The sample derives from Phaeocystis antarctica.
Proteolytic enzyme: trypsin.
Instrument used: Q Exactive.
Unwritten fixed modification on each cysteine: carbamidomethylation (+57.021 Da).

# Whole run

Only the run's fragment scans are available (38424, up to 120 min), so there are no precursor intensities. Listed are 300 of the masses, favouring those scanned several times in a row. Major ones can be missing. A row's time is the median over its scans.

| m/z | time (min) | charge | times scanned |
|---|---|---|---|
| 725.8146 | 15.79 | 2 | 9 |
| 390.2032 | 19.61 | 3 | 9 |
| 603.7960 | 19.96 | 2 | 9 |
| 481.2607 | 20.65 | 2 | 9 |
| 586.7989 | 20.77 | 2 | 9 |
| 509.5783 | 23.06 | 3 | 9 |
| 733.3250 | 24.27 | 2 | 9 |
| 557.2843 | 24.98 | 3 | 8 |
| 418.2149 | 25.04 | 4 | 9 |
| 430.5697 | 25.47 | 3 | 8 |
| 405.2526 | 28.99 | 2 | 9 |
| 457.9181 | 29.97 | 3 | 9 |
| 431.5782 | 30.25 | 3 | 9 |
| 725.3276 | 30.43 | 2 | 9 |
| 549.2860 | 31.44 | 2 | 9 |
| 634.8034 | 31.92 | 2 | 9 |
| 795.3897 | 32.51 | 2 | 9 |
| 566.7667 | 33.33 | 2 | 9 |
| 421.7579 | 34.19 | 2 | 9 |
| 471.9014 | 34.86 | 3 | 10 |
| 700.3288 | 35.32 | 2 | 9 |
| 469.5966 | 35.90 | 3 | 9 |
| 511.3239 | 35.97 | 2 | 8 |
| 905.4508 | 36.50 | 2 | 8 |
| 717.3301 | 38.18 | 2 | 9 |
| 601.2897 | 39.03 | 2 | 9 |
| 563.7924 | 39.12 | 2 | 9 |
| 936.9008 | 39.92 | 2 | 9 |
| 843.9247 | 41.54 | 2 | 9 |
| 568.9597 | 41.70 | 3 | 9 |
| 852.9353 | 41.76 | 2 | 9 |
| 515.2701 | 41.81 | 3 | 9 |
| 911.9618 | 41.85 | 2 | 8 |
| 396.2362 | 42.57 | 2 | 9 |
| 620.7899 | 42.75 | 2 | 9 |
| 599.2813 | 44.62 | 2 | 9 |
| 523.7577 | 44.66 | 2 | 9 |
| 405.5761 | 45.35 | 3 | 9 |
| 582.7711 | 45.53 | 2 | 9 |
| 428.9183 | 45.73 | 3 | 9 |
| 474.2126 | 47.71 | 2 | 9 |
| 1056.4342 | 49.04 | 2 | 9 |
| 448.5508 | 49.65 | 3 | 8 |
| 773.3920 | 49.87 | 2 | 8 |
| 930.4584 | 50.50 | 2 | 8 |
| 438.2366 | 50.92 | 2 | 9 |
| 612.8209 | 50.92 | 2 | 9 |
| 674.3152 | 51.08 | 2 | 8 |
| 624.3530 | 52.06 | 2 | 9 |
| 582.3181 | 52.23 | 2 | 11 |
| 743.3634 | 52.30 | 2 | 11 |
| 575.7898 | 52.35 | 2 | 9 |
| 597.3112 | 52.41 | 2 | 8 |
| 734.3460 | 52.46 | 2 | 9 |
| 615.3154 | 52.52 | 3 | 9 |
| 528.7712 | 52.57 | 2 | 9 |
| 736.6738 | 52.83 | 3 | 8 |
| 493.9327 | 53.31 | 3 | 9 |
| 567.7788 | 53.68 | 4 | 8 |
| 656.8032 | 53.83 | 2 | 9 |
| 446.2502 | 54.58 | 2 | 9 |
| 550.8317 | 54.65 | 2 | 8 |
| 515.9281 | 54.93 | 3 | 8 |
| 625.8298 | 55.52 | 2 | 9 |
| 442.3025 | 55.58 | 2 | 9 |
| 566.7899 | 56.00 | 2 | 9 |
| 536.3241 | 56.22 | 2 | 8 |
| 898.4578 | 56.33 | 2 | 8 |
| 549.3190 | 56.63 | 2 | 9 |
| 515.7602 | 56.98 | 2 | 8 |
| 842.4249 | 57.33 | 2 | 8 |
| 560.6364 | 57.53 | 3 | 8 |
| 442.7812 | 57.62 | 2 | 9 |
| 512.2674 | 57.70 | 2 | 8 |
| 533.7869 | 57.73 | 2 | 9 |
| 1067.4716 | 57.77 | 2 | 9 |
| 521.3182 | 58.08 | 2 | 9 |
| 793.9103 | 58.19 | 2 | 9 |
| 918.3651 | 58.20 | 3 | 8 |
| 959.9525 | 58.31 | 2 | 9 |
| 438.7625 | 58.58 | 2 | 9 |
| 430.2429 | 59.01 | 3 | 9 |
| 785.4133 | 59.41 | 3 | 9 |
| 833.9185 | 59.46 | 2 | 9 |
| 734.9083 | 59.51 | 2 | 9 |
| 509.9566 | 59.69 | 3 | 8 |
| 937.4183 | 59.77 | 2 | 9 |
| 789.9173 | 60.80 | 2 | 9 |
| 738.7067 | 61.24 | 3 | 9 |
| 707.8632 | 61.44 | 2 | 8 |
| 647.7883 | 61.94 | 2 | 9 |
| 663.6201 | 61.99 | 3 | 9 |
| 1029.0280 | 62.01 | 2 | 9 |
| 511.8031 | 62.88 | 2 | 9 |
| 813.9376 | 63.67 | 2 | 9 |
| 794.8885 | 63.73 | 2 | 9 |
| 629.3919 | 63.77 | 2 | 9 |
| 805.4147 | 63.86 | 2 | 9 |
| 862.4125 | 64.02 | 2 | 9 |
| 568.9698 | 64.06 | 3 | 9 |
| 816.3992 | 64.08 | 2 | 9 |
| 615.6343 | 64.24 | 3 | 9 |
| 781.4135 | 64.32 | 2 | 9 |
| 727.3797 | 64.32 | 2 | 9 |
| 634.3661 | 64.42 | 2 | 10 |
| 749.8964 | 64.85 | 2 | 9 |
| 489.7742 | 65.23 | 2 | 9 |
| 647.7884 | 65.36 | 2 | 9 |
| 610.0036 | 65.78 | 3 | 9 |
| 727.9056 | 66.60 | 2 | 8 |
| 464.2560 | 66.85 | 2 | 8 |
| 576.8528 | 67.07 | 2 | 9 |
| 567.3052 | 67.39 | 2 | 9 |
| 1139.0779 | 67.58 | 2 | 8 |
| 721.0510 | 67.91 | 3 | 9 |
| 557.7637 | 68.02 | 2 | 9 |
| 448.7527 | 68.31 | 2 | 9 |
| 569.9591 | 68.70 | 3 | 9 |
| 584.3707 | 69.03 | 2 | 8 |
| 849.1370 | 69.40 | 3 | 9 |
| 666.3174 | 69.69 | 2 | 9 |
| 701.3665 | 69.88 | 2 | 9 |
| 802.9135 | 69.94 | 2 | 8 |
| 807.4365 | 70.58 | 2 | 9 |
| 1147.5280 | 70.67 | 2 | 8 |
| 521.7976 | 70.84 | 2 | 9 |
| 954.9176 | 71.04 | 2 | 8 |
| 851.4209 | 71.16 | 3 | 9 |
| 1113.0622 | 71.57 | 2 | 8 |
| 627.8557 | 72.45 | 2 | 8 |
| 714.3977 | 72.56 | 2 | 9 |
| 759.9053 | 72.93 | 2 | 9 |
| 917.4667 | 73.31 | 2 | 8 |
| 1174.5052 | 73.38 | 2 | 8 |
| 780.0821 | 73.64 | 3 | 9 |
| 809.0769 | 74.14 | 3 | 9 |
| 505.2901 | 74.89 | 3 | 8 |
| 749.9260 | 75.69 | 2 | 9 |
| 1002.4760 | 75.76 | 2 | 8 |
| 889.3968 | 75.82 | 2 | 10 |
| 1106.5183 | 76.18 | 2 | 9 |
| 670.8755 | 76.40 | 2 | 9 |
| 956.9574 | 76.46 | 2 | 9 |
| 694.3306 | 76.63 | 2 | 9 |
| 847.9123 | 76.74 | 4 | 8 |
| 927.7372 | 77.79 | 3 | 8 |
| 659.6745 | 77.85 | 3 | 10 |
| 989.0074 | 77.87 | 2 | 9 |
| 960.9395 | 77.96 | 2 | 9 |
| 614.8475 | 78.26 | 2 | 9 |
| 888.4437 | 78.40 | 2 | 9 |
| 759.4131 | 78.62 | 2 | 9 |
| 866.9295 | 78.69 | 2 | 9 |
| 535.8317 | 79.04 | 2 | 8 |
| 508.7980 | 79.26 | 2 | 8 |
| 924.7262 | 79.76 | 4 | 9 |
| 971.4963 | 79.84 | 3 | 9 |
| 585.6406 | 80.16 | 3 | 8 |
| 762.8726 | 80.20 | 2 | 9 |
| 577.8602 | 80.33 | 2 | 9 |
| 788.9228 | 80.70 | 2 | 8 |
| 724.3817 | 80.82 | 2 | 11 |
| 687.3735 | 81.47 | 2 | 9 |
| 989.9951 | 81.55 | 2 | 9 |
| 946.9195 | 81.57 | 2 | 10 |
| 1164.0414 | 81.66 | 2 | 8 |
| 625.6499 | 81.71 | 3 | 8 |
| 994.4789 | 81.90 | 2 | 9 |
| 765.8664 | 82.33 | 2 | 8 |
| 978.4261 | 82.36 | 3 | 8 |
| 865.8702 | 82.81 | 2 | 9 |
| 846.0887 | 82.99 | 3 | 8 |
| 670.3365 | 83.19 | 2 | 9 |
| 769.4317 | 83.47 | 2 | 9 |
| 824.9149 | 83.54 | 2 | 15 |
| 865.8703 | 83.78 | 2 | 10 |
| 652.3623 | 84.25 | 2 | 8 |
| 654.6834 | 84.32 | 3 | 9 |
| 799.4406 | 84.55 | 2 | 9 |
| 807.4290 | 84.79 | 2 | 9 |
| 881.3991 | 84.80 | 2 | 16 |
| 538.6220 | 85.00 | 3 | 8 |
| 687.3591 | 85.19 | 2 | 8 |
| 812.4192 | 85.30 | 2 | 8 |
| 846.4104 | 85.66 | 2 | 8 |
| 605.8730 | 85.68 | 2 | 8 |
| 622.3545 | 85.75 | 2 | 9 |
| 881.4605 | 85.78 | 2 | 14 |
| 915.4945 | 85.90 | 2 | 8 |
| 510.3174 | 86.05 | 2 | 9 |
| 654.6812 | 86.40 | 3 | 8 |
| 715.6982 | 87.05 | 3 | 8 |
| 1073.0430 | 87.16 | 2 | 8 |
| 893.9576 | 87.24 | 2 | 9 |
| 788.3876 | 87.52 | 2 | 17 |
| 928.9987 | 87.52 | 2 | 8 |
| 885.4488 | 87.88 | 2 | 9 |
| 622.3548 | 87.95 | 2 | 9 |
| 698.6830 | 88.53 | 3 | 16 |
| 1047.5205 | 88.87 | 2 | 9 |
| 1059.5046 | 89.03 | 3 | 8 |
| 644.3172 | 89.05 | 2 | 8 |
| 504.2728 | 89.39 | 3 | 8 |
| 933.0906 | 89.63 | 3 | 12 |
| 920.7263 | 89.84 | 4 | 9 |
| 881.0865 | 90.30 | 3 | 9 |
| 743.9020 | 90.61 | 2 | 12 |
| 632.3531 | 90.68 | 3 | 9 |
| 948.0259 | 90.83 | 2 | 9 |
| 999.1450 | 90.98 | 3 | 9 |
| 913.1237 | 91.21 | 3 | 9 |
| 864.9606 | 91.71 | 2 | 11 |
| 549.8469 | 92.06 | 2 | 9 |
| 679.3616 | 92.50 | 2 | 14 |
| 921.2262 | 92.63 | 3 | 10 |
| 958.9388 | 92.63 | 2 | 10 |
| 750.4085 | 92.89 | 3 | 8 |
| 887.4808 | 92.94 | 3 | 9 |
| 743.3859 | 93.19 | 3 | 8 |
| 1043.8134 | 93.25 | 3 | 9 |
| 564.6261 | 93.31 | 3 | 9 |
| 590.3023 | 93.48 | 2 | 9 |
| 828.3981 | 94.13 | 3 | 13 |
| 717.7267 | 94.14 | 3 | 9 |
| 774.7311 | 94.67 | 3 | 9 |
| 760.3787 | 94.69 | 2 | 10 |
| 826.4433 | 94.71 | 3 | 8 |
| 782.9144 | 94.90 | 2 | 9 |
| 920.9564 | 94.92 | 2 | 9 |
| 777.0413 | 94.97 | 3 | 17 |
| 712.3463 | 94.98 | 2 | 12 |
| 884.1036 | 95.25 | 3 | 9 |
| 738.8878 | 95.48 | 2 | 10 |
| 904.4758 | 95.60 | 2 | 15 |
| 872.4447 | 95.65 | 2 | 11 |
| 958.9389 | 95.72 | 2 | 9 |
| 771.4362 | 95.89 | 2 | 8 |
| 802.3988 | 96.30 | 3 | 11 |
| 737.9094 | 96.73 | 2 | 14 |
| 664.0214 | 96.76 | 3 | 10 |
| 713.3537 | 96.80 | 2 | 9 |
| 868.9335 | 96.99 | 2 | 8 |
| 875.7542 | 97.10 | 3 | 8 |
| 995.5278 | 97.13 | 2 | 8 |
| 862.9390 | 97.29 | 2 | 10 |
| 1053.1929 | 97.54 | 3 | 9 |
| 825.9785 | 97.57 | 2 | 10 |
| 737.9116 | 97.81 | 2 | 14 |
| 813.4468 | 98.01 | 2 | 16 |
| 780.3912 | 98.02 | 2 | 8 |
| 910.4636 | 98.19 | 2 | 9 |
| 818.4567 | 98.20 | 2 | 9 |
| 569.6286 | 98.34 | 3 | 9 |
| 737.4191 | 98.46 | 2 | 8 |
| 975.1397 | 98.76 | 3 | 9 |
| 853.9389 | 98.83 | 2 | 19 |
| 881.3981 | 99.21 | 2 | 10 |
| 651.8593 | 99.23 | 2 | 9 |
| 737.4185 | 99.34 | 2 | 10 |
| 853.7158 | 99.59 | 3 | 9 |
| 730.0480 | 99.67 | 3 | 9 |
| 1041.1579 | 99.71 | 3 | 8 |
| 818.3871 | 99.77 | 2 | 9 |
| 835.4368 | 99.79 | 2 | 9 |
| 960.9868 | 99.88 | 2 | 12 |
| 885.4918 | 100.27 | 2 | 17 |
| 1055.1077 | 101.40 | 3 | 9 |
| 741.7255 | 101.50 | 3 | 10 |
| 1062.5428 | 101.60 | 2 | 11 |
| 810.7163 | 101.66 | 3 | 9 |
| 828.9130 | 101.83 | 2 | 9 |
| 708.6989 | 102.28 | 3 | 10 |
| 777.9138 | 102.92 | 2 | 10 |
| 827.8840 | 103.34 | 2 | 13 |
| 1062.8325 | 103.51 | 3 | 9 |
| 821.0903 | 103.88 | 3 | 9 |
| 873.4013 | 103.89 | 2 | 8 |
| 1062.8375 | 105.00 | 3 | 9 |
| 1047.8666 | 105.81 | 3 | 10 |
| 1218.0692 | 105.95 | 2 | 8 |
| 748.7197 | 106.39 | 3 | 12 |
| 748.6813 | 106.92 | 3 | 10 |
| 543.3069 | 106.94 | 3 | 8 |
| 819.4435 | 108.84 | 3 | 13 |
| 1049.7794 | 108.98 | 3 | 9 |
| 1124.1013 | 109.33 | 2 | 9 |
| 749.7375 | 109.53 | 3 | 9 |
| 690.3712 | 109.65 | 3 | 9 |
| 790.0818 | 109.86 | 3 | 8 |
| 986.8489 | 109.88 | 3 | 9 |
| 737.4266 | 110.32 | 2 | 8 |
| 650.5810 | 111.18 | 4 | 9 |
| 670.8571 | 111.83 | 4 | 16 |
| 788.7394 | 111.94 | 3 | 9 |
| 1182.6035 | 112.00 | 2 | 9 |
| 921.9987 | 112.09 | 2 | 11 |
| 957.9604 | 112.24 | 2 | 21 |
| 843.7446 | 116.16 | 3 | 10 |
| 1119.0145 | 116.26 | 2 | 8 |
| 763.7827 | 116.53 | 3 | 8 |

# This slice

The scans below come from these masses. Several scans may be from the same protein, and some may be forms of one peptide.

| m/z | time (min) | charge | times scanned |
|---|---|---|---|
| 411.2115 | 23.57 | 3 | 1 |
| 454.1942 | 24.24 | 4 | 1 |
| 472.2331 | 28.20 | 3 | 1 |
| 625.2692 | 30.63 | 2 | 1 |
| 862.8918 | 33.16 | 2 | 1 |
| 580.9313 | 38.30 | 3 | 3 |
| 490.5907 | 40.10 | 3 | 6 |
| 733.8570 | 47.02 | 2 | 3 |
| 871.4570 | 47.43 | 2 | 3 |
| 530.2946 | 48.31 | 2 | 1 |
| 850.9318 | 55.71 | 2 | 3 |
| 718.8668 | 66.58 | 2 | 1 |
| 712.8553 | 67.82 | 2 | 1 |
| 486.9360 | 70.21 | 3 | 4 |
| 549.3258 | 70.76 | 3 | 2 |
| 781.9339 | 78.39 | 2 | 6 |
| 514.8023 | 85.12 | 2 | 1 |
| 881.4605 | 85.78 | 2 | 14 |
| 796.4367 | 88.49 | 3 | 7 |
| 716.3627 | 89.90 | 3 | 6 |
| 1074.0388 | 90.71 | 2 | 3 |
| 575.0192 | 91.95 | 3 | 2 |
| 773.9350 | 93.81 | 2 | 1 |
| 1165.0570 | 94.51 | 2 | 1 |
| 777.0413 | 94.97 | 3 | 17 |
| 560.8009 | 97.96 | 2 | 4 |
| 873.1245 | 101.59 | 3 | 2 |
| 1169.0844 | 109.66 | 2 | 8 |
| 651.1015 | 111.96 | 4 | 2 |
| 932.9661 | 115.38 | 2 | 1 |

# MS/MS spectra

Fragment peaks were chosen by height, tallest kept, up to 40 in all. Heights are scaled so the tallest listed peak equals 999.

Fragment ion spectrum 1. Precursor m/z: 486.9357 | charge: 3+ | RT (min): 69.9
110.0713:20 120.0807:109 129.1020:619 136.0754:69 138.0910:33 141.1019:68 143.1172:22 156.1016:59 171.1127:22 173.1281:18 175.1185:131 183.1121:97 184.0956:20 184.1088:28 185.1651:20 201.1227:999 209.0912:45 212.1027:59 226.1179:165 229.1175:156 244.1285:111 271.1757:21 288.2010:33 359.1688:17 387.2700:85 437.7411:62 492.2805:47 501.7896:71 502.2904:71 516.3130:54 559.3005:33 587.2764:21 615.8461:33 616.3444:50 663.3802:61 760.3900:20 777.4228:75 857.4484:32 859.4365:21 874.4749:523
Ion assignments: y1 175.1185, y2 288.2010, y3 387.2700, y4 516.3130, y5 663.3802, y6 777.4228, y7 874.4749, y7^2 437.7411, y8^2 501.7896, y9^2 559.3005, y10^2 615.8461, b2 229.1175, y2-NH3 271.1757, y6-NH3 760.3900, y7-NH3 857.4484, a2 201.1227, internal-PN-CO 184.1088, internal-PN 212.1027, internal-DK 244.1285, internal-PNF 359.1688, internal-PNFEV 587.2764, imm(F) 120.0807, y8^2 13C 502.2904, y10^2 13C 616.3444
What it could be:
* DLLDKPNFEVIR	almost certain
From: NAD-dependent epimerase/dehydratase domain-containing protein (PANT1444_LOCUS9660, A0A7S0EJQ0)

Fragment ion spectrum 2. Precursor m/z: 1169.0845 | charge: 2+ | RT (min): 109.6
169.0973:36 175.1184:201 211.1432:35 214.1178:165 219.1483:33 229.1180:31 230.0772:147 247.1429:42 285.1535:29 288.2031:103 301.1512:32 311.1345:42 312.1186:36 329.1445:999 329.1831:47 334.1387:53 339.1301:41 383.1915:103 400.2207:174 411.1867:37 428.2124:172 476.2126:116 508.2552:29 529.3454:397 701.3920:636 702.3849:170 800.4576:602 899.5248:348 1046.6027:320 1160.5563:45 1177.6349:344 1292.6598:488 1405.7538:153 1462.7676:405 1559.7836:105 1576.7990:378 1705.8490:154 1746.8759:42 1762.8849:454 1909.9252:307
Ion assignments: -
What it could be: unidentified

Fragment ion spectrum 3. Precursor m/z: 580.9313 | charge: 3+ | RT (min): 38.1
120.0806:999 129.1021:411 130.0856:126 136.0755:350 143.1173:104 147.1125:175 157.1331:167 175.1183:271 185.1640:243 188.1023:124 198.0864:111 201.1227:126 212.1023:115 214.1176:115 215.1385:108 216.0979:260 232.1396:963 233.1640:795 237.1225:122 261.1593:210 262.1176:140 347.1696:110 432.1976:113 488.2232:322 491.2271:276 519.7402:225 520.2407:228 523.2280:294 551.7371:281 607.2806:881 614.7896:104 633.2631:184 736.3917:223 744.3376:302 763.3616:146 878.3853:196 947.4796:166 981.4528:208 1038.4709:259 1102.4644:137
Ion assignments: y1 175.1183, y2 232.1396, y3 347.1696, y5 607.2806, y6 744.3376, y9^2 523.2280, y10 1102.4644, y10^2 551.7371, y11^2 633.2631, b2 261.1593, y9-CH4SO 981.4528, y9-CH4SO^2 491.2271, y10-CH4SO 1038.4709, y10-CH4SO^2 519.7402, a2 233.1640, internal-NT-CO 188.1023, internal-NT-H2O 198.0864, internal-GPG 212.1023, internal-NT 216.0979, internal-FN 262.1176, imm(F) 120.0806, imm(Y) 136.0755, y10-CH4SO^2 13C 520.2407
What it could be:
* IFNTYGPGM[+15.9949]HPYDGR	almost certain
From: NAD-dependent epimerase/dehydratase domain-containing protein (PANT1444_LOCUS9660, A0A7S0EJQ0)

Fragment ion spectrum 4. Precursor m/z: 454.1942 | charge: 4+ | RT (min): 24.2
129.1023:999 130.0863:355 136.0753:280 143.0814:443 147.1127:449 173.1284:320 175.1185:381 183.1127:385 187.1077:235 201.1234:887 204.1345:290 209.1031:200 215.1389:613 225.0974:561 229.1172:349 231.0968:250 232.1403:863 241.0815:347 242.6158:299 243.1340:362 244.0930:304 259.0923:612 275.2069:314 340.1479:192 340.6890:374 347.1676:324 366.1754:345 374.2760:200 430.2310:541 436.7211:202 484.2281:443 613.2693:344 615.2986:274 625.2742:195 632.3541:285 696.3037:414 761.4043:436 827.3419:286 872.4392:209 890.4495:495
Ion assignments: y1 175.1185, y2 232.1403, y3 347.1676, y4 484.2281, y4^2 242.6158, y5 613.2693, b2 143.0814, y15-H2O^2 827.3419, internal-AGD 244.0930
What it could be:
* AAGDVSHADVM[+15.9949]MEHDGR	about even
* AAGDVSHADVMM[+15.9949]EHDGR	about even
The site of the modification is ambiguous.
From: RRM domain-containing protein (PANT1444_LOCUS2942, A0A7S0E283)

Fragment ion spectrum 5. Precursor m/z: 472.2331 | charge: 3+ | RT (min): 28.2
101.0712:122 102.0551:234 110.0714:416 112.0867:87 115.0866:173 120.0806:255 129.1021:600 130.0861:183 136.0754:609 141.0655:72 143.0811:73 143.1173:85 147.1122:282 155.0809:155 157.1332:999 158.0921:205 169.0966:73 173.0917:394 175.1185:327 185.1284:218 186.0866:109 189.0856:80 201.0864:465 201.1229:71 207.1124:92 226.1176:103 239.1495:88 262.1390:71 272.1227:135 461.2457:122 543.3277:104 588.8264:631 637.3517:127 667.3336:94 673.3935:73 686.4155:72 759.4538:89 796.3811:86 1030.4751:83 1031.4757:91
Ion assignments: y1 147.1122, y2 262.1390, y5 667.3336, y6 796.3811, y8 1030.4751, b2 185.1284, y1-H2O 129.1021, y1-NH3 130.0861, a2 157.1332, internal-AEA 272.1227, imm(E) 102.0551, imm(Y) 136.0754, y8 13C 1031.4757
What it could be:
* AIAEAYENKYDK	almost certain
From: Annexin (PANT1444_LOCUS15593, A0A7S0HV11)

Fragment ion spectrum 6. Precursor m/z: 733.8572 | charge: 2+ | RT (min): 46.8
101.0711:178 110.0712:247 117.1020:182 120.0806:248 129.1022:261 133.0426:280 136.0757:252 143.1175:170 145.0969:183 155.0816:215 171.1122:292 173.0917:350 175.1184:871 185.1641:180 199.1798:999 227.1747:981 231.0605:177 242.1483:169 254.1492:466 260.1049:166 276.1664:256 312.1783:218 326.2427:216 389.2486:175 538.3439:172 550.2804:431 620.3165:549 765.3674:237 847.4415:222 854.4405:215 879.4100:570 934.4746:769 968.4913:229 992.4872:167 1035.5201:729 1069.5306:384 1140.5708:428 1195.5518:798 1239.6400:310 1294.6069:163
Ion assignments: y1 175.1184, y2 276.1664, y3 389.2486, y5 620.3165, y7 847.4415, y8 934.4746, y9 1035.5201, y10 1195.5518, b2 173.0917, b2-H2O 155.0816, b3-H2O 254.1492, a2 145.0969, internal-VC 260.1049, imm(C(cam)) 133.0426
What it could be:
* ATVCTSNLCALTR	almost certain
From: Uncharacterized protein (PANT1444_LOCUS4615, A0A7S0E8Z7)

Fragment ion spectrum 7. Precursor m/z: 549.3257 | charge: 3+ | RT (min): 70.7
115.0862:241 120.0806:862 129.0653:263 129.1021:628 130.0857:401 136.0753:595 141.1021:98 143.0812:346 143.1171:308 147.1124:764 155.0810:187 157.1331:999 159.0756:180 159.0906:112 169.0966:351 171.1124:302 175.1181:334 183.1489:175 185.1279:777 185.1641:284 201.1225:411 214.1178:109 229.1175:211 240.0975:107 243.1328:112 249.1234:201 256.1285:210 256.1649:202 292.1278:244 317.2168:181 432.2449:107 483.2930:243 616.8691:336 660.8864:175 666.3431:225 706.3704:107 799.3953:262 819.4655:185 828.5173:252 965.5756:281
Ion assignments: y1 147.1124, y3 317.2168, y4 432.2449, y8 828.5173, y9 965.5756, y9^2 483.2930, y12^2 616.8691, b2 185.1279, b3 256.1649, y1-H2O 129.1021, y1-NH3 130.0857, a2 157.1331, internal-AAA 214.1178, internal-ASP 256.1285
What it could be:
* LAAASPAVHALVLDAVK	almost certain
From: Uncharacterized protein (PANT1444_LOCUS12415, A0A7S0ESU8)

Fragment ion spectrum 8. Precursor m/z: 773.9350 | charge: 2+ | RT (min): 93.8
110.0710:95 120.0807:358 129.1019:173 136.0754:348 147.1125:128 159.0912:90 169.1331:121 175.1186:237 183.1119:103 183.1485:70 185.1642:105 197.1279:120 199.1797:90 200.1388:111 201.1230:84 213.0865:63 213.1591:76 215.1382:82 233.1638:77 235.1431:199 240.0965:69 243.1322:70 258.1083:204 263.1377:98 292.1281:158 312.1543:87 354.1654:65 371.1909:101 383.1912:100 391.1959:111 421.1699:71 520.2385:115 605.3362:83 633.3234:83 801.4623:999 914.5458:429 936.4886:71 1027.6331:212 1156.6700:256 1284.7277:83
Ion assignments: y1 175.1186, y5 605.3362, y7 801.4623, y8 914.5458, y9 1027.6331, y10 1156.6700, y11 1284.7277, b2 263.1377, b3 391.1959, b4 520.2385, b5 633.3234, a2 235.1431, internal-PV-CO 169.1331, internal-LV-CO 185.1642, internal-PV 197.1279, internal-LV 213.1591, internal-EI-CO 215.1382, internal-QE-H2O 240.0965, internal-EI 243.1322, internal-QE 258.1083, internal-YQ 292.1281, internal-QEI 371.1909, internal-YQE 421.1699, imm(Y) 136.0754
What it could be:
* VYQEIIPVSMLVR	almost certain
From: Proteasome subunit alpha type (PANT1444_LOCUS12898, A0A7S0EX38)

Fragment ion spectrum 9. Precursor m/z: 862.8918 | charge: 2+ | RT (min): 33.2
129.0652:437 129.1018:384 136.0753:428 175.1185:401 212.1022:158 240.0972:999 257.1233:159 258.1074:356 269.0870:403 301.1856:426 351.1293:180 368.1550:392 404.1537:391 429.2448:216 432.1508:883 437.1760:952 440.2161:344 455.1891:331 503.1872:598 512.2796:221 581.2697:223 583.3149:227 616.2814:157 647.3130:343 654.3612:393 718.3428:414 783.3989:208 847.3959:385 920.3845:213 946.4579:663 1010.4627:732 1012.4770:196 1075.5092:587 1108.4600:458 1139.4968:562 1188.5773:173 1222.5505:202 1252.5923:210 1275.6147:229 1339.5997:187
Ion assignments: y3 301.1856, y5 429.2448, y7 647.3130, y8 718.3428, y9 847.3959, y10 1010.4627, y11 1139.4968, y12 1252.5923, y13 1339.5997, b2 258.1074, y1-H2O 129.1018, y6-CH4SO 512.2796, y7-CH4SO 583.3149, y9-CH4SO 783.3989, y10-CH4SO 946.4579, y12-CH4SO 1188.5773, y13-CH4SO 1275.6147, b2-H2O 240.0972, b3-H2O 368.1550, b4-H2O 455.1891, imm(Y) 136.0753
What it could be:
* EQQSLEYEAAM[+15.9949]GAGPK	almost certain
From: Mitochondrial import receptor subunit TOM22 homolog (PANT1444_LOCUS21094, A0A7S0I5D2)

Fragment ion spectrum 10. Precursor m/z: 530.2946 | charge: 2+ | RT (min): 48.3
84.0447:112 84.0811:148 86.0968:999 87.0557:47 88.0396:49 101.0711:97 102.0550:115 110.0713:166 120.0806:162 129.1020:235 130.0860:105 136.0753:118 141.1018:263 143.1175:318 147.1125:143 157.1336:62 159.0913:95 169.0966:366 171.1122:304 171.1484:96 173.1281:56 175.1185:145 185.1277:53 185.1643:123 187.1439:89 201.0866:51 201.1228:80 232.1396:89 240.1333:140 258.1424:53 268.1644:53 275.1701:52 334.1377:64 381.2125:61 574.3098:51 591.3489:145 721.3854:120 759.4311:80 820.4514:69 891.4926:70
Ion assignments: y1 147.1125, y3 381.2125, y5 591.3489, y7 759.4311, b2 171.1122, y1-H2O 129.1020, y1-NH3 130.0860, a2 143.1175, internal-PA-CO 141.1018, internal-PA 169.0966, internal-LS-CO 173.1281, internal-AE 201.0866, internal-LS 201.1228, imm(E-H2O) 84.0447, imm(K-NH3) 84.0811, imm(L/I) 86.0968, imm(E) 102.0550, imm(F) 120.0806
What it could be:
* VAEPAPLSFK selected as M+1	highly likely
From: Uncharacterized protein (PANT1444_LOCUS2841, A0A7S0HBJ4)

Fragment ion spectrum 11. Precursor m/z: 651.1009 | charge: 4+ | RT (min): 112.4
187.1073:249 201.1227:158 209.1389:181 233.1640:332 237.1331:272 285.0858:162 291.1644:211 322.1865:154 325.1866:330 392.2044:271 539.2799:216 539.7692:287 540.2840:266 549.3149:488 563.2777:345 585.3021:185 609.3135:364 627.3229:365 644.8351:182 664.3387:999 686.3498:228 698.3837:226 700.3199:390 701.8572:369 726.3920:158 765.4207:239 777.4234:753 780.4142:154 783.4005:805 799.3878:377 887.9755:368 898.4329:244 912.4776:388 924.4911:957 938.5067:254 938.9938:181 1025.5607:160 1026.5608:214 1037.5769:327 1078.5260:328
Ion assignments: y3 291.1644, y6 563.2777, y15^2 765.4207, y18^2 887.9755, y19^2 938.5067, b2 237.1331, b5 540.2840, b6 627.3229, b7 726.3920, y2-NH3 187.1073, b6-H2O 609.3135, a2 209.1389
What it could be:
* HVVFGSVTGGMDVVK[+42.0470]AIEAVGSQSGK	less likely
From: Peptidyl-prolyl cis-trans isomerase (PANT1444_LOCUS21811, A0A7S0I674), if the peptide is right

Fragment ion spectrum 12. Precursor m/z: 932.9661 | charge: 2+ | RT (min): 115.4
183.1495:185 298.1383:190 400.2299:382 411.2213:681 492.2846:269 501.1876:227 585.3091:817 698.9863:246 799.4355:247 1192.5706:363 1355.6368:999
Ion assignments: y4 400.2299, y7 585.3091, y9 799.4355, y12 1192.5706, y13 1355.6368, b3 298.1383, b4 411.2213, b5-H2O 492.2846
What it could be:
* [+42.0106]-GTPIVYFDMTIGGAPAGR	highly likely
From: Peptidyl-prolyl cis-trans isomerase (PANT1444_LOCUS21811, A0A7S0I674)

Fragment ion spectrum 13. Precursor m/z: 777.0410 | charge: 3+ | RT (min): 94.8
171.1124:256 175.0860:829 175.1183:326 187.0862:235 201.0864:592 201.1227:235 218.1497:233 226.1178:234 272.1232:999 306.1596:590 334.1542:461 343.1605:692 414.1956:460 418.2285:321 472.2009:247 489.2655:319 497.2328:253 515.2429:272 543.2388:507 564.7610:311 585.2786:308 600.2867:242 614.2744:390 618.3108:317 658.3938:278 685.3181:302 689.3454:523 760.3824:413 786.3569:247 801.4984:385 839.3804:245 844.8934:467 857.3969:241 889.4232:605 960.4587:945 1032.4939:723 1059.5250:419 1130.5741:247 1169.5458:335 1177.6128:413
Ion assignments: y2 218.1497, y4 418.2285, y5 489.2655, y6 618.3108, y7 689.3454, y8 760.3824, y9 889.4232, y10 960.4587, y11 1059.5250, y12 1130.5741, b3 272.1232, b4 343.1605, b5 414.1956, b6 543.2388, b7 614.2744, b8 685.3181, b10 857.3969, y2-NH3 201.1227, b10-H2O 839.3804, a6 515.2429, internal-AV 171.1124, internal-AE 201.0864
What it could be:
* AAEAAEAAATAEAAAVAEAAEAAEAK	almost certain
From: Uncharacterized protein (PANT1444_LOCUS12415, A0A7S0ESU8)

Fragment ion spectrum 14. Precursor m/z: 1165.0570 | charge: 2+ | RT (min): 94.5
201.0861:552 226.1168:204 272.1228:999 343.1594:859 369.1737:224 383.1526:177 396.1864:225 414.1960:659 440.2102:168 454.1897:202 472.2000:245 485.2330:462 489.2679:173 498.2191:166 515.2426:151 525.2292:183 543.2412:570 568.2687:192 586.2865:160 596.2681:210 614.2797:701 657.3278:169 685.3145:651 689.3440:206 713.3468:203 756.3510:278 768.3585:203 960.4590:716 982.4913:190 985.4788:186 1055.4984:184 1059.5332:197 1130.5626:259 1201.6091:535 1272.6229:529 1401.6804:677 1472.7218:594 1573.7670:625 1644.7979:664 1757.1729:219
The same neutral mass as scan 13, in a different charge state and at about the same time. Recurring here: scan 13's b6, b7, b8, y5, y7, y10, y11 and y12.
Ion assignments: y5 489.2679, y7 689.3440, y10 960.4590, y11 1059.5332, y12 1130.5626, y13 1201.6091, y14 1272.6229, y15 1401.6804, y16 1472.7218, y17 1573.7670, y18 1644.7979, b3 272.1228, b4 343.1594, b5 414.1960, b6 543.2412, b7 614.2797, b8 685.3145, b9 756.3510, y22-NH3^2 985.4788, b5-H2O 396.1864, b6-H2O 525.2292, b7-H2O 596.2681, a6 515.2426, internal-AE 201.0861
What it could be:
* AAEAAEAAATAEAAAVAEAAEAAEAK	almost certain
From: Uncharacterized protein (PANT1444_LOCUS12415, A0A7S0ESU8)

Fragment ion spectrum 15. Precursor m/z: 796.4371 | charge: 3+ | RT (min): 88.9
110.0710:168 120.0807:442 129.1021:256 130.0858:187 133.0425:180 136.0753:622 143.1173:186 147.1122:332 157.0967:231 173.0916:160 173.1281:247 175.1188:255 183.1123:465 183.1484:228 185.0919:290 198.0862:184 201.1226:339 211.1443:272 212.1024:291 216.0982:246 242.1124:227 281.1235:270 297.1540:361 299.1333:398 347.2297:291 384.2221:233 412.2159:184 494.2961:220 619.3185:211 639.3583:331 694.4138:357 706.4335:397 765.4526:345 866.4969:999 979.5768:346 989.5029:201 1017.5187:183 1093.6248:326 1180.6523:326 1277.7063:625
Ion assignments: -
What it could be: unassigned

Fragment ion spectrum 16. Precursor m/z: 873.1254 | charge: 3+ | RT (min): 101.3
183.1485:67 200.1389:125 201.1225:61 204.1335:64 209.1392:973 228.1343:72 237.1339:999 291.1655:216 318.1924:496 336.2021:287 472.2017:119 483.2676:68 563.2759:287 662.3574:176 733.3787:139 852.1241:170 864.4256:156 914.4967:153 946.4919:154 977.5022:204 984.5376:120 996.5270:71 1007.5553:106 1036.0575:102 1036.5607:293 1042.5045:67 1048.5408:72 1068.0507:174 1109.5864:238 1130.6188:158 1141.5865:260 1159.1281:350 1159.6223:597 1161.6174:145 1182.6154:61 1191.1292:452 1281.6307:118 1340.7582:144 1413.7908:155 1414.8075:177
Ion assignments: y2 204.1335, y3 291.1655, y6 563.2759, y8 733.3787, y19^2 946.4919, y22^2 1068.0507, y23^2 1141.5865, y24^2 1191.1292, b2 237.1339, b3 336.2021, b4 483.2676, y19-CH4SO^2 914.4967, y22-CH4SO^2 1036.0575, y23-CH4SO^2 1109.5864, y24-NH3^2 1182.6154, b3-H2O 318.1924, a2 209.1392, internal-VT 201.1225, internal-AVG 228.1343
What it could be:
* HVVFGSVTGGM[+15.9949]DVVK[+42.0470]AIEAVGSQSGK	less likely
From: Peptidyl-prolyl cis-trans isomerase (PANT1444_LOCUS21811, A0A7S0I674), if the peptide is right

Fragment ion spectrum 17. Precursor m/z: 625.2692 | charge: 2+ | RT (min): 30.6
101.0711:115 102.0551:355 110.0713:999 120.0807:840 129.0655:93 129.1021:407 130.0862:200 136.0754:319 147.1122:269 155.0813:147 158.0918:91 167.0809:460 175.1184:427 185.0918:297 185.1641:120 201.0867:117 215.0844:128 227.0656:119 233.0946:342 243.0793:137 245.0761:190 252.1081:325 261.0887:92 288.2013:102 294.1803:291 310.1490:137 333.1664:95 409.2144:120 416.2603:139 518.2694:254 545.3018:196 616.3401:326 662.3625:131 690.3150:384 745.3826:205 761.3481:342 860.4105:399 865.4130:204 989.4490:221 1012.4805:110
Ion assignments: y1 175.1184, y2 288.2013, y3 416.2603, y4 545.3018, y5 616.3401, y6 745.3826, y7 860.4105, y8 989.4490, b2 261.0887, y1-NH3 158.0918, b2-H2O 243.0793, a1 102.0551, a2 233.0946, imm(Q) 101.0711
What it could be:
* EMEDEAEQLR	almost certain
From: RRM domain-containing protein (PANT1444_LOCUS18701, A0A7S0ND95)
Likely also present: ATHVTSPGGGFVAGDSGAGAR (3+), giving b3 310.1490, y6 518.2694, y8 690.3150, y9 761.3481, b10 865.4130, b11 1012.4805

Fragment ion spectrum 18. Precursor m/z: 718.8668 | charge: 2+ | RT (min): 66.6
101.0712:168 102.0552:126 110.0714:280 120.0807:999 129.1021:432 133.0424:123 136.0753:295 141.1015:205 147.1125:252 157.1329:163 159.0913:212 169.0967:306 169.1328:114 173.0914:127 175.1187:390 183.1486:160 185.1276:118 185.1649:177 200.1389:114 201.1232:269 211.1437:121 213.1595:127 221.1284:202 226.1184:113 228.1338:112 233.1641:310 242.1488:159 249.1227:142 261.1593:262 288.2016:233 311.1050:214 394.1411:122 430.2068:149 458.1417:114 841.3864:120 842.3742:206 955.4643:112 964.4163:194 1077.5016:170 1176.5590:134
Ion assignments: y1 175.1187, y2 288.2016, y8 964.4163, y9 1077.5016, y10 1176.5590, b2 261.1593, a2 233.1641, imm(E) 102.0552, imm(F) 120.0807
What it could be:
* FIVLSEEESDLR	highly likely
From: Annexin (PANT1444_LOCUS15593, A0A7S0HV11)

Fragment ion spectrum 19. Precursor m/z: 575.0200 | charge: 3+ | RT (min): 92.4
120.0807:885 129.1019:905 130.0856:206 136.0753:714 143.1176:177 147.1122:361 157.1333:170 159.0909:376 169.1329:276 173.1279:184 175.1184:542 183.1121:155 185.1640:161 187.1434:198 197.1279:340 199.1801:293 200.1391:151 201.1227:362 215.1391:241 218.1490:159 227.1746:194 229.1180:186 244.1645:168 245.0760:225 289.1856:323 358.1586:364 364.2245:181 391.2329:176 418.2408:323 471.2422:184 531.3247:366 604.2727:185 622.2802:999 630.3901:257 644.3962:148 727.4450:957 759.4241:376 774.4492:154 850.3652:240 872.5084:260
Ion assignments: y1 175.1184, y4 418.2408, y5 531.3247, y6 630.3901, y7 727.4450, y7^2 364.2245, b13-H2O^2 644.3962
What it could be:
* KLPSSVGLTLPVIGSVR	highly likely
From: Uncharacterized protein (PANT1444_LOCUS7705, A0A7S0EEJ3)

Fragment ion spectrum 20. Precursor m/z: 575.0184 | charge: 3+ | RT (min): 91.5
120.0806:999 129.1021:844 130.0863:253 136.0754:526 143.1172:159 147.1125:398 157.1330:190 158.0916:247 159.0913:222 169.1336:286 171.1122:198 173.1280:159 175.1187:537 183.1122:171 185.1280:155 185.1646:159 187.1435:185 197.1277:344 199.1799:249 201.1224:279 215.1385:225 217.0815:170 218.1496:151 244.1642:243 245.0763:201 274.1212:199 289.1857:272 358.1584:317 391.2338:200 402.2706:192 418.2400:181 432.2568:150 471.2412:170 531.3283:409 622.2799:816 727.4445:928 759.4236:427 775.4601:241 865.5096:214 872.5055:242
The same precursor as scan 19. Shared peaks include that scan's y1, y4, y5 and y7.
Ion assignments: y1 175.1187, y4 418.2400, y5 531.3283, y7 727.4445, y1-NH3 158.0916, b9-H2O 865.5096
What it could be:
* KLPSSVGLTLPVIGSVR	highly likely
From: Uncharacterized protein (PANT1444_LOCUS7705, A0A7S0EEJ3)

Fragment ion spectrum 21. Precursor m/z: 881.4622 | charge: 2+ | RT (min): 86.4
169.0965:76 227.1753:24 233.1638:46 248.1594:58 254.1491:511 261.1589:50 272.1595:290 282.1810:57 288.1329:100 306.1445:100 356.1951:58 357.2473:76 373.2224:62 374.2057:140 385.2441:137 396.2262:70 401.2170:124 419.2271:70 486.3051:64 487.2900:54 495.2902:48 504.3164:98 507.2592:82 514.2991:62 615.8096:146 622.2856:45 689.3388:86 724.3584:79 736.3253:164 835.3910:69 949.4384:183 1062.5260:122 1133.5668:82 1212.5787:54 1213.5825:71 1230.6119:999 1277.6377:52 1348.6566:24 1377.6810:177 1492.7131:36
Ion assignments: -
What it could be: no peptide assigned

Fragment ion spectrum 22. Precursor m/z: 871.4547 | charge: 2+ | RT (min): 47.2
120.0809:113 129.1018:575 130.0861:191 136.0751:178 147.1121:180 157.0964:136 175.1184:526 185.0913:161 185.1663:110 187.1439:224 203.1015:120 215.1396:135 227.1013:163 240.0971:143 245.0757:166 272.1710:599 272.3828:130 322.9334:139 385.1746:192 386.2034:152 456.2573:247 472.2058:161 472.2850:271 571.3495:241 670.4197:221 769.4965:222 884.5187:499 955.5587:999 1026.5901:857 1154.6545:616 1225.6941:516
Ion assignments: y1 175.1184, y2 272.1710, y4 472.2850, y5 571.3495, y6 670.4197, y7 769.4965, y8 884.5187, y9 955.5587, y10 1026.5901, y11 1154.6545, y12 1225.6941, b2 203.1015, b2-H2O 185.0913, b4-H2O 385.1746
What it could be:
* TTEANAQAADVVVTVPR	almost certain
From: Uncharacterized protein (PANT1444_LOCUS7705, A0A7S0EEJ3)

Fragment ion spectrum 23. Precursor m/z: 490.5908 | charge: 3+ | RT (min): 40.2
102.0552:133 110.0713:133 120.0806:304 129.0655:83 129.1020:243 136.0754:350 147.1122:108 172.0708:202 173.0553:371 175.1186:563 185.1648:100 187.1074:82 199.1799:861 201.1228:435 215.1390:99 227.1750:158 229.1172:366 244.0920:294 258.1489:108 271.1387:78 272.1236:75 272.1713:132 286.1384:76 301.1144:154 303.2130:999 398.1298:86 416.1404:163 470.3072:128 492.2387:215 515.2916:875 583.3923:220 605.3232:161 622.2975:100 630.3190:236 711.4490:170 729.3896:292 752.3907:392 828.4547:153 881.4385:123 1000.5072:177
Ion assignments: y1 175.1186, y2 303.2130, y4 515.2916, y4^2 258.1489, y5 630.3190, y6 729.3896, y7 828.4547, y9 1000.5072, y12^2 622.2975, b2 227.1750, y9-NH3^2 492.2387, a2 199.1799, internal-GA 129.0655, internal-DG 173.0553, internal-LD-CO 201.1228, internal-LD 229.1172, internal-DGA 244.0920, internal-GDV 272.1236, internal-LDG 286.1384, internal-DGAG 301.1144
What it could be:
* LLDGAGDVVDPDKR	almost certain
From: Uncharacterized protein (PANT1444_LOCUS4615, A0A7S0E8Z7)

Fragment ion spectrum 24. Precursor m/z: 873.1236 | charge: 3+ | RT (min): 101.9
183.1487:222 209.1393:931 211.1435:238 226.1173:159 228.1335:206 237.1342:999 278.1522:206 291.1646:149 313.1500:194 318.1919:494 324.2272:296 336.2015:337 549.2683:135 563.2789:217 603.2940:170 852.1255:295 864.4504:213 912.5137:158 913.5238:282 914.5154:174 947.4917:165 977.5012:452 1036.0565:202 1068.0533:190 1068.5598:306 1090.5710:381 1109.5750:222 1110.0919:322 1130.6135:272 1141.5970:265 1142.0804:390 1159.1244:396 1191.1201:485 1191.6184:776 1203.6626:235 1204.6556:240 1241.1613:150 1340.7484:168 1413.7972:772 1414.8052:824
Ion assignments: y3 291.1646, y6 563.2789, y14 1414.8052, y22^2 1068.0533, y23^2 1141.5970, y24^2 1191.1201, b2 237.1342, b3 336.2015, y22-CH4SO^2 1036.0565, y24-CH4SO^2 1159.1244, b3-H2O 318.1919, a2 209.1393, internal-AVG 228.1335, y22^2 13C 1068.5598, y24^2 13C 1191.6184
What it could be:
* HVVFGSVTGGM[+15.9949]DVVK[+42.0470]AIEAVGSQSGK	less likely
From: Peptidyl-prolyl cis-trans isomerase (PANT1444_LOCUS21811, A0A7S0I674), if the peptide is right

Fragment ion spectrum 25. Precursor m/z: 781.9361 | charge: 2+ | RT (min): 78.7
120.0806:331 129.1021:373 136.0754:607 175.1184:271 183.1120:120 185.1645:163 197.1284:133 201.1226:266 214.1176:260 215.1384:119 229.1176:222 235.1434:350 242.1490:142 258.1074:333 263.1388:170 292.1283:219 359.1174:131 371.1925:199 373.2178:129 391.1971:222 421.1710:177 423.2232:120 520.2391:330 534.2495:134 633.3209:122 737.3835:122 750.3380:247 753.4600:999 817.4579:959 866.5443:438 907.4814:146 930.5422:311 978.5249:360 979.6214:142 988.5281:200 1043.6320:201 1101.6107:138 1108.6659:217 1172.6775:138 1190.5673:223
Against scan 8, the neutral mass is about 16.00 Da heavier. Shared peaks include scan 8's b2, b3, b4, b5 and y1. Moved by the same mass: that scan's y7 to 817.4579, y8 to 930.5422, y9 to 1043.6320, y10 to 1172.6775.
Ion assignments: y1 175.1184, y7 817.4579, y8 930.5422, y9 1043.6320, y10 1172.6775, b2 263.1388, b3 391.1971, b4 520.2391, b5 633.3209, y7-CH4SO 753.4600, y8-CH4SO 866.5443, y9-CH4SO 979.6214, y10-CH4SO 1108.6659, a2 235.1434, internal-QEI 371.1925, internal-YQE 421.1710, imm(Y) 136.0754
What it could be:
* VYQEIIPVSM[+15.9949]LVR	almost certain
From: Proteasome subunit alpha type (PANT1444_LOCUS12898, A0A7S0EX38)

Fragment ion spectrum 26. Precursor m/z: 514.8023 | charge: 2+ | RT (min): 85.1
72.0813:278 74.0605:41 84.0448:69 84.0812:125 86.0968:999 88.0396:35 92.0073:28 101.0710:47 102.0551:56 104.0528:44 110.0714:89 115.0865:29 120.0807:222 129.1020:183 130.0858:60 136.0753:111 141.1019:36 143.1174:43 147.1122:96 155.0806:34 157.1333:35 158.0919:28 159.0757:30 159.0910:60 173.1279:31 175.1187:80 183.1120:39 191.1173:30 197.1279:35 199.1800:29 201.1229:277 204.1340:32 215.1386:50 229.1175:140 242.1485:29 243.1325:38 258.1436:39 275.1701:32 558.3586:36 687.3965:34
Ion assignments: y1 147.1122, y2 275.1701, y5 558.3586, y6 687.3965, b2 229.1175, y1-H2O 129.1020, y1-NH3 130.0858, y2-NH3 258.1436, a1 88.0396, a2 201.1229, internal-LE-CO 215.1386, internal-LQ 242.1485, internal-LE 243.1325, imm(E-H2O) 84.0448, imm(K-NH3) 84.0812, imm(L/I) 86.0968, imm(Q) 101.0710, imm(E) 102.0551
What it could be:
* DLLEGLLQK	almost certain
From: Protein kinase domain-containing protein (PANT1444_LOCUS9391, A0A7S0HKF6)

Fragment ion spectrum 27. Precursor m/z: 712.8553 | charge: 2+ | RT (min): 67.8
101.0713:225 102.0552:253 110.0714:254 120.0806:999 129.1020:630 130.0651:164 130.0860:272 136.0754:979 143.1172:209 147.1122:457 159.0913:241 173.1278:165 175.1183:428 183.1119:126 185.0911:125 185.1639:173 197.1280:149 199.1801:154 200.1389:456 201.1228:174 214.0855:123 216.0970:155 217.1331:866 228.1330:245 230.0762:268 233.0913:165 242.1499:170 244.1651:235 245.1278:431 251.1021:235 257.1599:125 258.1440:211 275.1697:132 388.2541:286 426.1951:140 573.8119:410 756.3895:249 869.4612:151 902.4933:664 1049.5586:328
Ion assignments: y1 147.1122, y2 275.1697, y3 388.2541, y9 902.4933, y10 1049.5586, y11^2 573.8119, y1-H2O 129.1020, y1-NH3 130.0860, y2-H2O 257.1599, y2-NH3 258.1440, a2 251.1021, internal-PF-CO 217.1331, internal-GGD 230.0762, internal-LQ 242.1499, internal-PF 245.1278, imm(Q) 101.0713, imm(F) 120.0806, imm(Y) 136.0754
What it could be:
* YDPFGGDTAILQK	almost certain
From: Uncharacterized protein (PANT1444_LOCUS7366, A0A7S0EDW0)

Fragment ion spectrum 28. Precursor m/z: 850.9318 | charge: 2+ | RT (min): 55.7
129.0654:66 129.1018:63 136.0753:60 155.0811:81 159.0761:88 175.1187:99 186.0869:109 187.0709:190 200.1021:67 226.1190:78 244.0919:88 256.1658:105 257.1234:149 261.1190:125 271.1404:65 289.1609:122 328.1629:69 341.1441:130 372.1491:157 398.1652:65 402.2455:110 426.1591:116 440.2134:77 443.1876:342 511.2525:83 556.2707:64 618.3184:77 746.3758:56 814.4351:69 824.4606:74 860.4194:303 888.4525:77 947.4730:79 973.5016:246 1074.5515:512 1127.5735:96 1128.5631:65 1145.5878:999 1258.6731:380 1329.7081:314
Ion assignments: y1 175.1187, y3 289.1609, y4 402.2455, y6 618.3184, y7 746.3758, y8 860.4194, y9 973.5016, y10 1074.5515, y11 1145.5878, y12 1258.6731, y13 1329.7081, b2 187.0709, b3 244.0919, b4 372.1491, b5 443.1876, b6 556.2707, y11-H2O 1127.5735, y11-NH3 1128.5631, b5-NH3 426.1591, a2 159.0761, internal-AG 129.0654, internal-GQ 186.0869, internal-QA 200.1021, internal-AIA 256.1658, internal-AGQ 257.1234, internal-AGQA 328.1629
What it could be:
* DAGQAIATLNQSELGGR	almost certain
From: a variant or close relative of RRM domain-containing protein (PANT1444_LOCUS2942, A0A7S0E283)

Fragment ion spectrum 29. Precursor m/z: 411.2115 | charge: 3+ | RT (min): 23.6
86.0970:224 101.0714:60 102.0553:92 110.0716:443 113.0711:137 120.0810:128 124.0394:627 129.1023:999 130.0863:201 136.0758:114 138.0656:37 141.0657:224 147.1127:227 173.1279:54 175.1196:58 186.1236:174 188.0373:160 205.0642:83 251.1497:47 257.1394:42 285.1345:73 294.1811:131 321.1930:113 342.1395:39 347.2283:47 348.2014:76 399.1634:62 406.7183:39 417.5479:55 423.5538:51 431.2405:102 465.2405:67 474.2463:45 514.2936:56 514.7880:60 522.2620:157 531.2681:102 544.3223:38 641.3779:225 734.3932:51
Ion assignments: y1 147.1127, y2 294.1811, y3 431.2405, y4 544.3223, y5 641.3779, y5^2 321.1930, y10^2 514.2936, b2 205.0642, y1-H2O 129.1023, y1-NH3 130.0863, b2-CH4SO 141.0657, b5-CH4SO 342.1395, b6-CH4SO 399.1634, internal-PLH 348.2014, imm(L/I) 86.0970, imm(H) 110.0716, imm(F) 120.0810
What it could be:
* GM[+15.9949]GGSGKPLHFK	almost certain
From: Peptidyl-prolyl cis-trans isomerase (PANT1444_LOCUS21811, A0A7S0I674)

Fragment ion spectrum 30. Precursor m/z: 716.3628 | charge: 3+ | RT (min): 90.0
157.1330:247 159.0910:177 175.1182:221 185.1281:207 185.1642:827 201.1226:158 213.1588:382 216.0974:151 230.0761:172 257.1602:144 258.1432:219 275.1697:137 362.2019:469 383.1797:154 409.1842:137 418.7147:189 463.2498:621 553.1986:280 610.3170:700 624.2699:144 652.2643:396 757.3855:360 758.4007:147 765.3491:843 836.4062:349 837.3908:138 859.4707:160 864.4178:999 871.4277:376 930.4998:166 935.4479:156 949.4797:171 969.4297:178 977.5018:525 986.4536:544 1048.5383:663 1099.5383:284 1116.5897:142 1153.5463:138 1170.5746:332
Ion assignments: y2 275.1697, y3 362.2019, y4 463.2498, y5 610.3170, y6 757.3855, y7 871.4277, y8 986.4536, y9 1099.5383, y10 1170.5746, b2 213.1588, b7 765.3491, b7^2 383.1797, b8 864.4178, b9 977.5018, b10 1048.5383, y2-H2O 257.1602, y2-NH3 258.1432, y8-NH3 969.4297, y10-NH3 1153.5463, a2 185.1642, internal-IA-CO 157.1330, internal-IA 185.1281, internal-SQ 216.0974, internal-DN 230.0761, internal-NFF 409.1842
What it could be:
* LVNEGHDVIALDNFFTSQK	almost certain
From: NAD-dependent epimerase/dehydratase domain-containing protein (PANT1444_LOCUS9660, A0A7S0EJQ0)

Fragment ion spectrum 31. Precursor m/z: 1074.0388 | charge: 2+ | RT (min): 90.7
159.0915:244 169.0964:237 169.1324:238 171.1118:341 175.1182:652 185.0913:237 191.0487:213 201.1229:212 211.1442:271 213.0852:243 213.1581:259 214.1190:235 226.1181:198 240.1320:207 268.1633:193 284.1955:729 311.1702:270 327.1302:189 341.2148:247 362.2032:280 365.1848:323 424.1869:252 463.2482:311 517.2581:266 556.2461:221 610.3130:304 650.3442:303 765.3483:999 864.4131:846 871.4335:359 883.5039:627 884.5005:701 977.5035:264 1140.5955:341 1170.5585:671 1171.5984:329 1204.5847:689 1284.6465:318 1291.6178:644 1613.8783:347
Same neutral mass as scan 30, in a different charge state. Shared peaks include scan 30's b7, b8, b9, y3, y4, y5, y7 and y10.
Ion assignments: y3 362.2032, y4 463.2482, y5 610.3130, y7 871.4335, y10 1170.5585, b2 213.1581, b7 765.3483, b8 864.4131, b9 977.5035, internal-VIA 284.1955
What it could be:
* LVNEGHDVIALDNFFTSQK	highly likely
From: NAD-dependent epimerase/dehydratase domain-containing protein (PANT1444_LOCUS9660, A0A7S0EJQ0)

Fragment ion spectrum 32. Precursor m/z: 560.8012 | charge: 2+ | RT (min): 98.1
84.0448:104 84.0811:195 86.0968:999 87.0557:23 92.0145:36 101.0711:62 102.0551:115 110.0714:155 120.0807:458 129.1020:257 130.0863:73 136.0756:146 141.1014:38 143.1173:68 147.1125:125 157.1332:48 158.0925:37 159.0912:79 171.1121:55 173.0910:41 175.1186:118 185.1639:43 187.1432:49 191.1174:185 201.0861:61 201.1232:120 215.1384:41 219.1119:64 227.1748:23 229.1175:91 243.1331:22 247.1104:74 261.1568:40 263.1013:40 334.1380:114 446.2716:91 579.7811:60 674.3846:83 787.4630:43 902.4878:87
Ion assignments: y1 175.1186, y4 446.2716, y6 674.3846, y7 787.4630, y8 902.4878, b2 219.1119, b3 334.1380, y1-NH3 158.0925, a2 191.1174, internal-LS 201.1232, internal-LL 227.1748, internal-DL 229.1175, internal-FD 263.1013, imm(L/I) 86.0968, imm(F) 120.0807
What it could be:
* AFDLLDALSR	almost certain
From: Uncharacterized protein (PANT1444_LOCUS2841, A0A7S0HBJ4)

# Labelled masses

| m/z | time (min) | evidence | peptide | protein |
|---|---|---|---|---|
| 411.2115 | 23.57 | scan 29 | GM[+15.9949]GGSGKPLHFK | Peptidyl-prolyl cis-trans isomerase (A0A7S0I674) |
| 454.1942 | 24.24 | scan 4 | AAGDVSHADVM[+15.9949]MEHDGR (site uncertain) | RRM domain-containing protein (A0A7S0E283) |
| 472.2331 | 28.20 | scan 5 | AIAEAYENKYDK | Annexin (A0A7S0HV11) |
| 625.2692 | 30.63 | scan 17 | EMEDEAEQLR | RRM domain-containing protein (A0A7S0ND95) |
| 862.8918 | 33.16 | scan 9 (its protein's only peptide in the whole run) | EQQSLEYEAAM[+15.9949]GAGPK | Mitochondrial import receptor subunit TOM22 homolog (A0A7S0I5D2) (rests on one peptide) |
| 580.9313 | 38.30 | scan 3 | IFNTYGPGM[+15.9949]HPYDGR | NAD-dependent epimerase/dehydratase domain-containing protein (A0A7S0EJQ0) |
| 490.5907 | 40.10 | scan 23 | LLDGAGDVVDPDKR | Uncharacterized protein (A0A7S0E8Z7) |
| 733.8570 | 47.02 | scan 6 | ATVCTSNLCALTR | Uncharacterized protein (A0A7S0E8Z7) |
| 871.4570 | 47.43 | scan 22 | TTEANAQAADVVVTVPR | Uncharacterized protein (A0A7S0EEJ3) |
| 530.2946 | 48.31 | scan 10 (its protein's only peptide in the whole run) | VAEPAPLSFK selected as M+1 | Uncharacterized protein (A0A7S0HBJ4) (rests on one peptide) |
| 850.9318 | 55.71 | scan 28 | DAGQAIATLNQSELGGR | a variant or close relative of RRM domain-containing protein (A0A7S0E283) |
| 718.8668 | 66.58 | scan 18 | FIVLSEEESDLR | Annexin (A0A7S0HV11) |
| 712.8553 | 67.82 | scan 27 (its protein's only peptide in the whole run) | YDPFGGDTAILQK | Uncharacterized protein (A0A7S0EDW0) (rests on one peptide) |
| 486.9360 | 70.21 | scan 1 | DLLDKPNFEVIR | NAD-dependent epimerase/dehydratase domain-containing protein (A0A7S0EJQ0) |
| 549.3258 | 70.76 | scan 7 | LAAASPAVHALVLDAVK | Uncharacterized protein (A0A7S0ESU8) |
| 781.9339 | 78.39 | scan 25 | VYQEIIPVSM[+15.9949]LVR | Proteasome subunit alpha type (A0A7S0EX38) |
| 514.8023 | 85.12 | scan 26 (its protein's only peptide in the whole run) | DLLEGLLQK | Protein kinase domain-containing protein (A0A7S0HKF6) (rests on one peptide) |
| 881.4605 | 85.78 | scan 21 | not assigned | - |
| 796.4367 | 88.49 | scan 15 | not assigned | - |
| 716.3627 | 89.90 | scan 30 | LVNEGHDVIALDNFFTSQK | NAD-dependent epimerase/dehydratase domain-containing protein (A0A7S0EJQ0) |
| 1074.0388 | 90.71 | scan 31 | LVNEGHDVIALDNFFTSQK | NAD-dependent epimerase/dehydratase domain-containing protein (A0A7S0EJQ0) |
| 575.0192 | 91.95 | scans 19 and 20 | KLPSSVGLTLPVIGSVR | Uncharacterized protein (A0A7S0EEJ3) |
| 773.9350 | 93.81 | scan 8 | VYQEIIPVSMLVR | Proteasome subunit alpha type (A0A7S0EX38) |
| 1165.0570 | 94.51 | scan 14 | AAEAAEAAATAEAAAVAEAAEAAEAK | Uncharacterized protein (A0A7S0ESU8) |
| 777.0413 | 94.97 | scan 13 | AAEAAEAAATAEAAAVAEAAEAAEAK | Uncharacterized protein (A0A7S0ESU8) |
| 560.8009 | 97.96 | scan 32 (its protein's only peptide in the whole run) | AFDLLDALSR | Uncharacterized protein (A0A7S0HBJ4) (rests on one peptide) |
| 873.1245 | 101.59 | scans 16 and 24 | HVVFGSVTGGM[+15.9949]DVVK[+42.0470]AIEAVGSQSGK (only a guess) | Peptidyl-prolyl cis-trans isomerase (A0A7S0I674), if the peptide is right |
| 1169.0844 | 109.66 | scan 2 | not assigned | - |
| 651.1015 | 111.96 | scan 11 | HVVFGSVTGGMDVVK[+42.0470]AIEAVGSQSGK (only a guess) | Peptidyl-prolyl cis-trans isomerase (A0A7S0I674), if the peptide is right |
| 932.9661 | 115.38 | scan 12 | [+42.0106]-GTPIVYFDMTIGGAPAGR | Peptidyl-prolyl cis-trans isomerase (A0A7S0I674) |

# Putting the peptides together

- Scans 1, 3, 30 and 31: 3 peptides of NAD-dependent epimerase/dehydratase domain-containing protein (PANT1444_LOCUS9660, A0A7S0EJQ0). These scans cover residues 42-60, 65-76 and 192-206 of its 359 residues.
- Scans 4 and 28: 2 peptides of RRM domain-containing protein (PANT1444_LOCUS2942, A0A7S0E283) or of its close relatives.
- Scans 5 and 18: 2 peptides of Annexin (PANT1444_LOCUS15593, A0A7S0HV11). These scans cover residues 149-160 and 278-289 of its 480 residues.
- Scans 6 and 23: 2 peptides of Uncharacterized protein (PANT1444_LOCUS4615, A0A7S0E8Z7). These scans cover residues 51-63 and 101-114 of its 250 residues.
- Scans 7, 13 and 14: 2 peptides of Uncharacterized protein (PANT1444_LOCUS12415, A0A7S0ESU8). These scans cover residues 79-95 and 237-262 of its 361 residues.
- Scans 10 and 32: 2 peptides of Uncharacterized protein (PANT1444_LOCUS2841, A0A7S0HBJ4). These scans cover residues 495-504 and 918-927 of its 993 residues.
- Scans 12 and 29: 2 peptides of Peptidyl-prolyl cis-trans isomerase (PANT1444_LOCUS21811, A0A7S0I674). These scans cover residues 2-19 and 45-56 of its 172 residues. Scans 11, 16 and 24 may belong here too.
- Scans 19, 20 and 22: 2 peptides of Uncharacterized protein (PANT1444_LOCUS7705, A0A7S0EEJ3). These scans cover residues 40-56 and 66-82 of its 188 residues.